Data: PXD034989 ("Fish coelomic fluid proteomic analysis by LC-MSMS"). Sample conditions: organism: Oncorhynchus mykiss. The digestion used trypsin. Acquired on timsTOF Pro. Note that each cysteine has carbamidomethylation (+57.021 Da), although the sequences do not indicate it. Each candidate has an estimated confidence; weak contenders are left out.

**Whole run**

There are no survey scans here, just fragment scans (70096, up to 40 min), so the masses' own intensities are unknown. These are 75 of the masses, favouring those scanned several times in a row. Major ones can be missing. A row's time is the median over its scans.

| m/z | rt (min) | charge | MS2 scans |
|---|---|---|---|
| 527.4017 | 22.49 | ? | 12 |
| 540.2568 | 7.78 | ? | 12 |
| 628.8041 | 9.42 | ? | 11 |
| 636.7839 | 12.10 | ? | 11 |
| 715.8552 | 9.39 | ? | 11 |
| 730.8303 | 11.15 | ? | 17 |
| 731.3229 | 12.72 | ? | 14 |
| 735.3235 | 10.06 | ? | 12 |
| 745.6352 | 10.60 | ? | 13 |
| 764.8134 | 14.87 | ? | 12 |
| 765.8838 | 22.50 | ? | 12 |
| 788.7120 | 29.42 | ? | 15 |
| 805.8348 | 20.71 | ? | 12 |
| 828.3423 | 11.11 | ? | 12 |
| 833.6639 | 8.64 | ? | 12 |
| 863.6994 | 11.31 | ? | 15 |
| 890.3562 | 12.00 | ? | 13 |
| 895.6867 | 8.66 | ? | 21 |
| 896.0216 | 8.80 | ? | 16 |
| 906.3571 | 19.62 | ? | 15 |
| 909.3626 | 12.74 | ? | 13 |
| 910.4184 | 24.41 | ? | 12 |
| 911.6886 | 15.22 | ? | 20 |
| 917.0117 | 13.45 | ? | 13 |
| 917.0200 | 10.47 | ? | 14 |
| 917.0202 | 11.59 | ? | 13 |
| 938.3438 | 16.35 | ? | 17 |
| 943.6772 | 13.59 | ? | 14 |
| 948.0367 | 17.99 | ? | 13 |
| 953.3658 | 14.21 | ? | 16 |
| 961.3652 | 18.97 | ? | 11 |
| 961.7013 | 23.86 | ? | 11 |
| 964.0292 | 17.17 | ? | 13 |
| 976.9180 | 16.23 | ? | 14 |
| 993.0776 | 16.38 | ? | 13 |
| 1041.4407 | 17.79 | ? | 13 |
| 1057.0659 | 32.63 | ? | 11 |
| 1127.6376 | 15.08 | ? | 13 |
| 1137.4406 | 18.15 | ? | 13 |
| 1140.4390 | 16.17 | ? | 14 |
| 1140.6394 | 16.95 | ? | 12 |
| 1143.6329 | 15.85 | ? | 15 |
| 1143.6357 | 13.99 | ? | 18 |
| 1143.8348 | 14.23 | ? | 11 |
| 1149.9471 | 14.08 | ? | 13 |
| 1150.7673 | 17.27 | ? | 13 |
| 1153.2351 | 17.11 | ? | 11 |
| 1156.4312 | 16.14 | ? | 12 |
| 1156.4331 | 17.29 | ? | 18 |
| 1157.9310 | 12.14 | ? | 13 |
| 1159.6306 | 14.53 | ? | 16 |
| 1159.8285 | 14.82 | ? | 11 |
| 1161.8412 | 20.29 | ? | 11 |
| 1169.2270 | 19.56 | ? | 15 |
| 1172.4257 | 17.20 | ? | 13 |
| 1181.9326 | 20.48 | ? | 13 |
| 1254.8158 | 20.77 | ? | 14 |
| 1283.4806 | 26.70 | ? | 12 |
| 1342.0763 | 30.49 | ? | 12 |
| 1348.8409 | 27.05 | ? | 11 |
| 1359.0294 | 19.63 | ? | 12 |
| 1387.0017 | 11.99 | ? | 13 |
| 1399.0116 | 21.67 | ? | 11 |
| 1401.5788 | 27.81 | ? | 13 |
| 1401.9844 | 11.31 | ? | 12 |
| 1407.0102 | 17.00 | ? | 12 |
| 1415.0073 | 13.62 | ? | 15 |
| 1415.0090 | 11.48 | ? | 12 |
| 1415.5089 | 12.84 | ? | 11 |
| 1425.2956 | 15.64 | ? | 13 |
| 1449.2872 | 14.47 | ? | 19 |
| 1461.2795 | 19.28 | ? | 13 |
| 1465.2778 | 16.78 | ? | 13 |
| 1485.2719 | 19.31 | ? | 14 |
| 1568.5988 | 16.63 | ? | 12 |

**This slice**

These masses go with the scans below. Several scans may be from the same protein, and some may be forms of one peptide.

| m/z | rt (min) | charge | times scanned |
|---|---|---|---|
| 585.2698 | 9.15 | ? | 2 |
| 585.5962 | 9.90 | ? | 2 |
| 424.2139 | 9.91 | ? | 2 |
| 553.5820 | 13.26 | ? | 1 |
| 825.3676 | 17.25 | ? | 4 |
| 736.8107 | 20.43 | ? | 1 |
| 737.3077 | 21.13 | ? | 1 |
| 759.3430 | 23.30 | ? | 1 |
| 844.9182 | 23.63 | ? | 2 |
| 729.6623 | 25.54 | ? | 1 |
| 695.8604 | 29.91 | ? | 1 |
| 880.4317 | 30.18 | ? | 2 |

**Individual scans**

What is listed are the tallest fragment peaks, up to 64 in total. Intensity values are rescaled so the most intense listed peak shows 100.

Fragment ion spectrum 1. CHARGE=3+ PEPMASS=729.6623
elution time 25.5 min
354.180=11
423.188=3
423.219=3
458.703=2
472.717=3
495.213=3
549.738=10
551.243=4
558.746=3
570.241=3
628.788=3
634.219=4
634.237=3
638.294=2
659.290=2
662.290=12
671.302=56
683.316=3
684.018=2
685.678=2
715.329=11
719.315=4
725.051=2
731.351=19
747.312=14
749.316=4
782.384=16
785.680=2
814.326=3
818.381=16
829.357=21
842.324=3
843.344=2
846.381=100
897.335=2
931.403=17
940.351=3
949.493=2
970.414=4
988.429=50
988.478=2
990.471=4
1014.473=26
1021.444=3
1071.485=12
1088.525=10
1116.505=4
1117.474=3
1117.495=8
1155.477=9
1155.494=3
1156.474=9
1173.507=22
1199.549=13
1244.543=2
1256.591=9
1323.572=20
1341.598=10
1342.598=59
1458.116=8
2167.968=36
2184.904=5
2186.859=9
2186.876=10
Annotation:
423.219 → y_3 +EFK
715.329 → y_5 +YE
931.403 → y_7 +TD
988.429 → y_8 +G
558.746 → y_9²⁺ +Q
1173.507 → y_10 +G
1244.543 → y_11 +A
1341.598 → y_12 +P
671.302 → y_12²⁺
634.237 → b_5
747.312 → b_6 +I
846.381 → b_7 +V
1014.473 → b_9 +PA
1071.485 → b_10 +G
1199.549 → b_11 +Q
628.788 → b_12²⁺ +G
970.414 → y_8-H2O
549.738 → y_9-H2O²⁺
1155.494 → y_10-H2O
1156.474 → y_10-NH3
1323.572 → y_12-H2O
662.290 → y_12-H2O²⁺
683.316 → b_6-CH4SO
782.384 → b_7-CH4SO
719.315 → a_6
818.381 → a_7
354.180 → int PAGQ
Candidates:
* YEGHM[Oxidation]IVPAGQGTDYEEFK, probability 99%
Protein: Coactosin-like protein (LOC110494385, A0A8C7PZF1, Oncorhynchus mykiss)

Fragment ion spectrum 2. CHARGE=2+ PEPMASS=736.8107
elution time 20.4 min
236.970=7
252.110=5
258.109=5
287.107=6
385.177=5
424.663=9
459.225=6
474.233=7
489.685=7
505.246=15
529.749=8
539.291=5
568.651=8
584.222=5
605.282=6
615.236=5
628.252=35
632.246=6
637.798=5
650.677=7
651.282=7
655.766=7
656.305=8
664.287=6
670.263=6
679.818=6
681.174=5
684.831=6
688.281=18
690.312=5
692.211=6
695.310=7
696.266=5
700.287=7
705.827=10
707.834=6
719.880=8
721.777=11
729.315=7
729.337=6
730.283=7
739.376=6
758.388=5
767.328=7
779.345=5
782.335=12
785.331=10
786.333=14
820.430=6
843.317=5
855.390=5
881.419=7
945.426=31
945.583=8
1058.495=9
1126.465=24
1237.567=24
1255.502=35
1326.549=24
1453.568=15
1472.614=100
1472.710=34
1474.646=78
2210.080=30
Annotation:
688.281 → y_6
785.331 → b_6
1126.465 → b_9 +PED
1255.502 → b_10 +E
628.252 → b_10²⁺
1326.549 → b_11 +A
670.263 → y_6-H2O
767.328 → b_6-H2O
1472.614 → precursor
Candidates:
* LTWHSCPEDEAQ, probability 70%
Protein: Chromobox 3 (A0A8C7V764, Oncorhynchus mykiss), if the peptide is right

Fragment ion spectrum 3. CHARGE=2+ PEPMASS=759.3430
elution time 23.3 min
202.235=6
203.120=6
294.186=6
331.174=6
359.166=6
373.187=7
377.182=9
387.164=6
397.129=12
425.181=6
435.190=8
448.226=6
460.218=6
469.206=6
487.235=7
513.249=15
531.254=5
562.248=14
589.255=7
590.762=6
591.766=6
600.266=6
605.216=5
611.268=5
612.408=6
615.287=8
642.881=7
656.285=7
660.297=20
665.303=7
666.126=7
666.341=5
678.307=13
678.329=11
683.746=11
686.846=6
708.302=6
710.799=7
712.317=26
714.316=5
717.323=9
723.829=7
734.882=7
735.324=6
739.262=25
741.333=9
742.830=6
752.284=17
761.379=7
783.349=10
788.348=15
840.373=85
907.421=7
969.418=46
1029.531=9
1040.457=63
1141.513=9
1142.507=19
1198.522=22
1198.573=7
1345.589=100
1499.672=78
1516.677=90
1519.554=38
Annotation:
294.186 → y_2 +FK
611.268 → y_5 +SDD
712.317 → y_6 +T
783.349 → y_7 +A
840.373 → y_8 +G
969.418 → y_9 +E
1040.457 → y_10 +A
1141.513 → y_11 +T
1198.522 → y_12 +G
1345.589 → y_13 +F
723.829 → y_14²⁺ +T
377.182 → b_4
678.307 → b_7 +TAE
735.324 → b_8 +G
907.421 → b_10 +AT
562.248 → y_11-H2O²⁺
590.762 → y_12-H2O²⁺
359.166 → b_4-H2O
460.218 → b_5-H2O
531.254 → b_6-H2O
660.297 → b_7-H2O
717.323 → b_8-H2O
788.348 → b_9-H2O
Candidates:
* ATFGTAEGATSDDFK, probability 99%
Protein: Intelectin (itln, P0DMV4, Oncorhynchus mykiss)

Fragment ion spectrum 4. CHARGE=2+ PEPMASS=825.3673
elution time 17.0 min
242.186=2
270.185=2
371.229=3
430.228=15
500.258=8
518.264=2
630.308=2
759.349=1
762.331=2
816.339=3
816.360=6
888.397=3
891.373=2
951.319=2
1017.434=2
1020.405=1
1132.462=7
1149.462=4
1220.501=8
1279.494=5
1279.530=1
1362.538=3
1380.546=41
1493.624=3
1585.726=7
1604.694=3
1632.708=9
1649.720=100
Annotation:
762.331 → y_6
891.373 → y_7 +E
1020.405 → y_8 +E
1149.462 → y_9 +E
1493.624 → y_13
630.308 → b_6
759.349 → b_7 +E
888.397 → b_8 +E
1017.434 → b_9 +E
816.360 → precursor-H2O²⁺
1649.720 → precursor
Candidates:
* RGSSLEEEEAEEER, probability 90%
Protein: Calcium voltage-gated channel subunit alpha1 I (CACNA1I, A0A674C971, Salmo trutta)

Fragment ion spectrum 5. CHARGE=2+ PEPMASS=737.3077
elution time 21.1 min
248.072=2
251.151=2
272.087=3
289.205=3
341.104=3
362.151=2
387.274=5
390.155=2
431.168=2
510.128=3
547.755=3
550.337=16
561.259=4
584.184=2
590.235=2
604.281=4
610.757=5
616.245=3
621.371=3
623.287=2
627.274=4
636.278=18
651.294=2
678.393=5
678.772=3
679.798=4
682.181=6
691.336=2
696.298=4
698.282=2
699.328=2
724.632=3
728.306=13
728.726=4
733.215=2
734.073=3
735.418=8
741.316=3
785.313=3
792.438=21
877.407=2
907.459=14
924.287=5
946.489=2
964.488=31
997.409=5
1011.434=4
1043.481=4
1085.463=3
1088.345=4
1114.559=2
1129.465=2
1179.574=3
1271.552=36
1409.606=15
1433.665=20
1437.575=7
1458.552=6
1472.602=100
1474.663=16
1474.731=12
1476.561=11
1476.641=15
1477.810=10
Annotation:
387.274 → y_3 +VLR
550.337 → y_4 +Y
621.371 → y_5 +A
678.393 → y_6 +G
735.418 → y_7 +G
792.438 → y_8 +G
907.459 → y_9 +D
964.488 → y_10 +G
1271.552 → y_12 +CM[Oxidation]
636.278 → y_12²⁺
679.798 → y_13²⁺ +S
510.128 → b_4
682.181 → b_6 +GD
924.287 → b_10
946.489 → y_10-H2O
547.755 → y_11-NH3²⁺
604.281 → y_12-CH4SO²⁺
627.274 → y_12-H2O²⁺
728.306 → precursor-H2O²⁺
Candidates:
* DSCM[Oxidation]GDGGGAYVLR, probability 99%
Protein: complement subcomponent C1r (A0A8K9WY09, Oncorhynchus mykiss)

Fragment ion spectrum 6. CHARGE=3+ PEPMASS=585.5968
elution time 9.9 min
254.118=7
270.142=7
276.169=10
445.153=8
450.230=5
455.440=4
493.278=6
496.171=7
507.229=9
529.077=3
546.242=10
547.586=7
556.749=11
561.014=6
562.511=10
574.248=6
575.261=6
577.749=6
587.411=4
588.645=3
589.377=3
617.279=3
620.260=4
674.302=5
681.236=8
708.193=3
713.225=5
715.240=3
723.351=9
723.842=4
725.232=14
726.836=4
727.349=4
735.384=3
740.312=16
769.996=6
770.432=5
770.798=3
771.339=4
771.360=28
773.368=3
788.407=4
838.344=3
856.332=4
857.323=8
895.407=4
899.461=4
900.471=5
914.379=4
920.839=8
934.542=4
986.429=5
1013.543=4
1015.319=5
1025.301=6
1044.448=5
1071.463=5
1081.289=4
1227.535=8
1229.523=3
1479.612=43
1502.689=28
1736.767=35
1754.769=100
Annotation:
276.169 → y_2 +TR
617.279 → y_5 +PED
674.302 → y_6 +G
771.360 → y_7 +P
899.461 → y_8 +K
450.230 → y_8²⁺
723.351 → y_13²⁺
1502.689 → y_14 +G
496.171 → b_5
856.332 → b_8 +SCI
1479.612 → b_14
740.312 → b_14²⁺
725.232 → b_7-H2O
1754.769 → precursor
Candidates:
* DHGGESCIKPGPEDTR, probability 99%
Protein: B30.2/SPRY domain-containing protein (A0A8K9Y6S2, Oncorhynchus mykiss)

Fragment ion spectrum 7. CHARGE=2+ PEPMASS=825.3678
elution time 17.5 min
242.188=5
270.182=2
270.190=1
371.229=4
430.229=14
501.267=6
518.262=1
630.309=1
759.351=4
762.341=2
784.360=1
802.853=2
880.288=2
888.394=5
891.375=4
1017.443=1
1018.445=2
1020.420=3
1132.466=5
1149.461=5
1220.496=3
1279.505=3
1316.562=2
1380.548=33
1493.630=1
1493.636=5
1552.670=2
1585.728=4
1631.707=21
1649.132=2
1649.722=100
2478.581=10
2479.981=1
Same precursor as scan 4 and at about the same time. The peaks in common include scan 4's b_7, b_8, b_9, y_6, y_7, y_8, y_9 and y_13.
Annotation:
762.341 → y_6
891.375 → y_7 +E
1020.420 → y_8 +E
1149.461 → y_9 +E
1493.630 → y_13
630.309 → b_6
759.351 → b_7 +E
888.394 → b_8 +E
1017.443 → b_9 +E
1649.722 → precursor
Candidates:
* RGSSLEEEEAEEER, probability 90%
Protein: Calcium voltage-gated channel subunit alpha1 I (CACNA1I, A0A674C971, Salmo trutta)

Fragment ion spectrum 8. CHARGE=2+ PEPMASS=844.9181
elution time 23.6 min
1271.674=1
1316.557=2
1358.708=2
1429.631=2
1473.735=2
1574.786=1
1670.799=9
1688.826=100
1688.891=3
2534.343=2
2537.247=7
Annotation:
1271.674 → y_11
1358.708 → y_12 +S
1473.735 → y_13 +D
1574.786 → y_14 +T
1316.557 → b_12
1429.631 → b_13 +L
1688.826 → precursor
Candidates:
* NTDSANYNHDIALIK, probability 90%
Protein: complement subcomponent C1r (A0A8K9WY09, Oncorhynchus mykiss)

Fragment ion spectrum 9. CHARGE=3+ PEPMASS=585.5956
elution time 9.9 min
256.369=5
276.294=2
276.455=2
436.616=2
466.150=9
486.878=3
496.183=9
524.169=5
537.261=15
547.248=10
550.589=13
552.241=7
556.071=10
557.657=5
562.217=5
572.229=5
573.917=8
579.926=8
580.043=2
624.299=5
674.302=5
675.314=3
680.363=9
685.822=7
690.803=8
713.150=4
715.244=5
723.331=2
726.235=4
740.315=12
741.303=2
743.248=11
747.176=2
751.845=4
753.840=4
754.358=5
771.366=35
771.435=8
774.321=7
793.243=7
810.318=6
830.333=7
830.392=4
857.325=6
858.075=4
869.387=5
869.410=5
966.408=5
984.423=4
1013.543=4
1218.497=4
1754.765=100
Same precursor as scan 6 and at about the same time. Shared peaks include that scan's b_5, b_14²⁺, y_6 and y_7.
Annotation:
674.302 → y_6
771.366 → y_7 +P
723.331 → y_13²⁺
751.845 → y_14²⁺ +G
496.183 → b_5
743.248 → b_7 +SC
984.423 → b_9 +IK
740.315 → b_14²⁺
685.822 → y_12-H2O²⁺
966.408 → b_9-H2O
1218.497 → b_12-NH3
715.244 → a_7
579.926 → precursor-NH3³⁺
Candidates:
* DHGGESCIKPGPEDTR, probability 90%
Protein: B30.2/SPRY domain-containing protein (A0A8K9Y6S2, Oncorhynchus mykiss)

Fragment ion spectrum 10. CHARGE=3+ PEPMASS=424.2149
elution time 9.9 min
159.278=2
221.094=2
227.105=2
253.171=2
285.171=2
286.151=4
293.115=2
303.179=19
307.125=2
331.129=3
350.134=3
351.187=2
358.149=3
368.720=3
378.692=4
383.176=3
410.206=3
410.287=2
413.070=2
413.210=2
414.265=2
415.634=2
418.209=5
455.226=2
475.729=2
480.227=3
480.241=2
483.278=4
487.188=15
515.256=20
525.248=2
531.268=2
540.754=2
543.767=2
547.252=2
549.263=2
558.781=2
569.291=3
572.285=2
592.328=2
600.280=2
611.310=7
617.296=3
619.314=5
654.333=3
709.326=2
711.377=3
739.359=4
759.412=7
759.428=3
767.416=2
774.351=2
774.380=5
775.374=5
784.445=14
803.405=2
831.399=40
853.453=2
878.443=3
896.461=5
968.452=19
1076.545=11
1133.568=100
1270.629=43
Annotation:
303.179 → y_2 +QR
418.209 → y_3 +D
515.256 → y_4 +P
784.445 → y_6 +LR
1076.545 → y_8 +YE
1133.568 → y_9 +G
358.149 → b_3 +HGY
487.188 → b_4 +E
600.280 → b_5 +L
378.692 → b_6²⁺ +R
968.452 → b_8 +PD
286.151 → y_2-NH3
654.333 → y_5-NH3
767.416 → y_6-NH3
896.461 → y_7-NH3
558.781 → y_9-NH3²⁺
739.359 → b_6-NH3
475.729 → b_8-H2O²⁺
572.285 → a_5
1270.629 → precursor
293.115 → int YE
350.134 → int GYE
Candidates:
* HGYELRPDQR, probability 99%
Protein: complement subcomponent C1r (A0A8K9WY09, Oncorhynchus mykiss)

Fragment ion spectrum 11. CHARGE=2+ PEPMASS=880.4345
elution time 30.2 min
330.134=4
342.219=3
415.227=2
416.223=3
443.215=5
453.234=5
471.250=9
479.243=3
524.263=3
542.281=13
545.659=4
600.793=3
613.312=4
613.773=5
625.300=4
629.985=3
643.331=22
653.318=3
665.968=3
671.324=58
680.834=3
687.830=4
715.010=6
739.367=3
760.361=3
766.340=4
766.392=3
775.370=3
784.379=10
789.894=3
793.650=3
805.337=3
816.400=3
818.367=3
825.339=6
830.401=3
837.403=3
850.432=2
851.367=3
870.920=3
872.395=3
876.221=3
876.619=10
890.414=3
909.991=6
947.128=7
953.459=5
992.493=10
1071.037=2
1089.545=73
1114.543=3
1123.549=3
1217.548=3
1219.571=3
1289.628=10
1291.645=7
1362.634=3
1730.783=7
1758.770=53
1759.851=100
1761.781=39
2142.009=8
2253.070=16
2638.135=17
Annotation:
766.392 → y_6
992.493 → y_8 +PE
1089.545 → y_9 +P
1289.628 → y_11 +AE
542.281 → b_5
671.324 → b_6 +E
600.793 → y_10-H2O²⁺
453.234 → b_4-H2O
653.318 → b_6-H2O
643.331 → a_6
1759.851 → precursor
443.215 → int LEAE
Candidates:
* EVLEAEPPEEYVVEK, probability 90%
Protein: Chromobox 3 (A0A8C7V764, Oncorhynchus mykiss)

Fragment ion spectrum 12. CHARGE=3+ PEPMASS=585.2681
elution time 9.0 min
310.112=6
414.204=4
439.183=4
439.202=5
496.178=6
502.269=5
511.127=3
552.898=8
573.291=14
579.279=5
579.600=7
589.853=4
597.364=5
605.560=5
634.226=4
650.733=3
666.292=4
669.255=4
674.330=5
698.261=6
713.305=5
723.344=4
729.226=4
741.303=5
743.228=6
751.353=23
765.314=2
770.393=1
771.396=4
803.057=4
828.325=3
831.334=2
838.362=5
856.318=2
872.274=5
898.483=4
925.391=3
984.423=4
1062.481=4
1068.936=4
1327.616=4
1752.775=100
Annotation:
770.393 → y_7
898.483 → y_8 +K
751.353 → y_14²⁺
310.112 → b_3 +DHG
496.178 → b_5 +GE
743.228 → b_7 +SC
856.318 → b_8 +I
984.423 → b_9 +K
828.325 → a_8
579.600 → precursor-NH3³⁺
Candidates:
* DHGGESCIKPGPENTR, probability 90%
Protein: B30.2/SPRY domain-containing protein (A0A8K9Y6S2, Oncorhynchus mykiss)

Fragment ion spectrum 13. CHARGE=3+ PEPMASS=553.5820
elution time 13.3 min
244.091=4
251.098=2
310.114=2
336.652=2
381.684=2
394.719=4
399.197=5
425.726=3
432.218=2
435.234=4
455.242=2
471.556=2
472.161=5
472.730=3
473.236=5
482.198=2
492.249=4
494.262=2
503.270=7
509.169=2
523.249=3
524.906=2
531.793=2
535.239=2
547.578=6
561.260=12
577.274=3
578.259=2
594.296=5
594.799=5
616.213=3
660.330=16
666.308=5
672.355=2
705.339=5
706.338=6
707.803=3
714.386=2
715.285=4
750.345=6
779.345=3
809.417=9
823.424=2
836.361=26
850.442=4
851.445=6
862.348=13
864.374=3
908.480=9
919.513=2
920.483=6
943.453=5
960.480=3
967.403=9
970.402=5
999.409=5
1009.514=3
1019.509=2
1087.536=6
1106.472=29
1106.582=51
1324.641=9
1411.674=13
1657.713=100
Annotation:
432.218 → y_4
561.260 → y_5 +E
660.330 → y_6 +V
399.197 → y_7²⁺ +H
472.730 → y_8²⁺ +F
594.296 → y_11²⁺ +SGV
1324.641 → y_12 +H
1411.674 → y_13 +S
706.338 → y_13²⁺
472.161 → b_4
616.213 → b_6 +SG
715.285 → b_7 +V
862.348 → b_8 +F
999.409 → b_9 +H
547.578 → precursor-H2O³⁺
594.799 → y_11²⁺ isotope
Candidates:
* SCSHSGVFHVEGEAR, probability 99%
Protein: Link domain-containing protein (A0A8C7LX87, Oncorhynchus mykiss)

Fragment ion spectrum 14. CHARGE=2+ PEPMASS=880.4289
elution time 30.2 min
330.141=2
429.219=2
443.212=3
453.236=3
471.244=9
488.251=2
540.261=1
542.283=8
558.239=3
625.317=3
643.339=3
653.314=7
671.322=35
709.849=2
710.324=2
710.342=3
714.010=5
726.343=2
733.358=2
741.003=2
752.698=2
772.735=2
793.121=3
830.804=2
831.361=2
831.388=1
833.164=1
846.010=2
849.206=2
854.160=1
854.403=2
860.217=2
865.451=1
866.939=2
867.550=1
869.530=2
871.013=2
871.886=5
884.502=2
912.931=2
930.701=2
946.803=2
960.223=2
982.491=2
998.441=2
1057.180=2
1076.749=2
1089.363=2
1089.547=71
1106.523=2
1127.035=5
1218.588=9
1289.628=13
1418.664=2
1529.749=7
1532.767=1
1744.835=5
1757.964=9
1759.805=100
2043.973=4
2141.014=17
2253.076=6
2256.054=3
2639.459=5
Same precursor as scan 11 and at about the same time. Shared peaks include that scan's b_5, b_6, y_9 and y_11.
Annotation:
1089.547 → y_9
1218.588 → y_10 +E
1289.628 → y_11 +A
1418.664 → y_12 +E
471.244 → b_4
542.283 → b_5 +A
671.322 → b_6 +E
453.236 → b_4-H2O
653.314 → b_6-H2O
443.212 → int LEAE
Candidates:
* EVLEAEPPEEYVVEK, probability 90%
Protein: Chromobox 3 (A0A8C7V764, Oncorhynchus mykiss)

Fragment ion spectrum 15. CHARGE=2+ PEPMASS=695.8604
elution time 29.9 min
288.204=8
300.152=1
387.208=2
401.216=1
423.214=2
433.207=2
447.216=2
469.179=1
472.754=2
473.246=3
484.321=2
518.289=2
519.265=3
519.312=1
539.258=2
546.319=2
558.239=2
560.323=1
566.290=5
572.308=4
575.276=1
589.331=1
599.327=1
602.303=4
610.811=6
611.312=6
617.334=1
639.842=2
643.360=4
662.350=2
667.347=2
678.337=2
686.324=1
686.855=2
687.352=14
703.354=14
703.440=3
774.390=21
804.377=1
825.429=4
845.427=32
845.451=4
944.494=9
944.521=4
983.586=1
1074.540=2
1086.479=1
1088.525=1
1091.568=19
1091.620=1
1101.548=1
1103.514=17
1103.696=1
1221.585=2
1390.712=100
Annotation:
288.204 → y_2 +IR
566.290 → y_4 +YD
703.354 → y_5 +H
774.390 → y_6 +A
845.427 → y_7 +A
423.214 → y_7²⁺
944.494 → y_8 +V
472.754 → y_8²⁺
1091.568 → y_9 +F
610.811 → y_10²⁺ +E
667.347 → y_11²⁺ +L
300.152 → b_3 +GLE
447.216 → b_4 +F
617.334 → b_6 +VA
825.429 → b_8 +AH
1103.514 → b_10 +YD
686.324 → y_5-NH3
1074.540 → y_9-NH3
602.303 → y_10-NH3²⁺
599.327 → b_6-H2O
589.331 → a_6
686.855 → precursor-H2O²⁺
687.352 → precursor-NH3²⁺
1390.712 → precursor
611.312 → y_10²⁺ isotope
Candidates:
* GLEFVAAHYDIR, probability 99%
Protein: Ig-like domain-containing protein (A0A8K9UZH9, Oncorhynchus mykiss)

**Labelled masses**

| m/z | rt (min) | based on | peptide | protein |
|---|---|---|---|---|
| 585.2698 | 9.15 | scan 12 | DHGGESCIKPGPENTR | B30.2/SPRY domain-containing protein (A0A8K9Y6S2) |
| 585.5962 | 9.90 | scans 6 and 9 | DHGGESCIKPGPEDTR | B30.2/SPRY domain-containing protein (A0A8K9Y6S2) |
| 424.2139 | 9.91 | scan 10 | HGYELRPDQR | complement subcomponent C1r (A0A8K9WY09) |
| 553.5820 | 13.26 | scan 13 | SCSHSGVFHVEGEAR | Link domain-containing protein (A0A8C7LX87) |
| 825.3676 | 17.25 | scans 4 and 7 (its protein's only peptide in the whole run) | RGSSLEEEEAEEER | CACNA1I (rests on one peptide) |
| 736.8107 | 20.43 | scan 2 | LTWHSCPEDEAQ (uncertain) | Chromobox 3 (A0A8C7V764), if the peptide is right |
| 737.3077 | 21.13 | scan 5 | DSCM[Oxidation]GDGGGAYVLR | complement subcomponent C1r (A0A8K9WY09) |
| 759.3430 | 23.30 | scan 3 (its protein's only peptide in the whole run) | ATFGTAEGATSDDFK | itln (rests on one peptide) |
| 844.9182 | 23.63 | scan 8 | NTDSANYNHDIALIK | complement subcomponent C1r (A0A8K9WY09) |
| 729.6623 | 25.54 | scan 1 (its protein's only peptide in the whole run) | YEGHM[Oxidation]IVPAGQGTDYEEFK | Coactosin-like protein (A0A8C7PZF1) (rests on one peptide) |
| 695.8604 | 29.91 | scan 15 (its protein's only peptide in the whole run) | GLEFVAAHYDIR | Ig-like domain-containing protein (A0A8K9UZH9) (rests on one peptide) |
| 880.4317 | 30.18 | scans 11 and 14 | EVLEAEPPEEYVVEK | Chromobox 3 (A0A8C7V764) |

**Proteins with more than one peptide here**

- Scans 5, 8 and 10: 3 peptides of complement subcomponent C1r (A0A8K9WY09, Oncorhynchus mykiss). These scans cover residues 176-185, 610-624 and 717-730 of its 776 residues.
- Scans 6, 9 and 12: 2 peptides of B30.2/SPRY domain-containing protein (A0A8K9Y6S2, Oncorhynchus mykiss). These scans cover residues 204-219 and 252-267 of its 426 residues.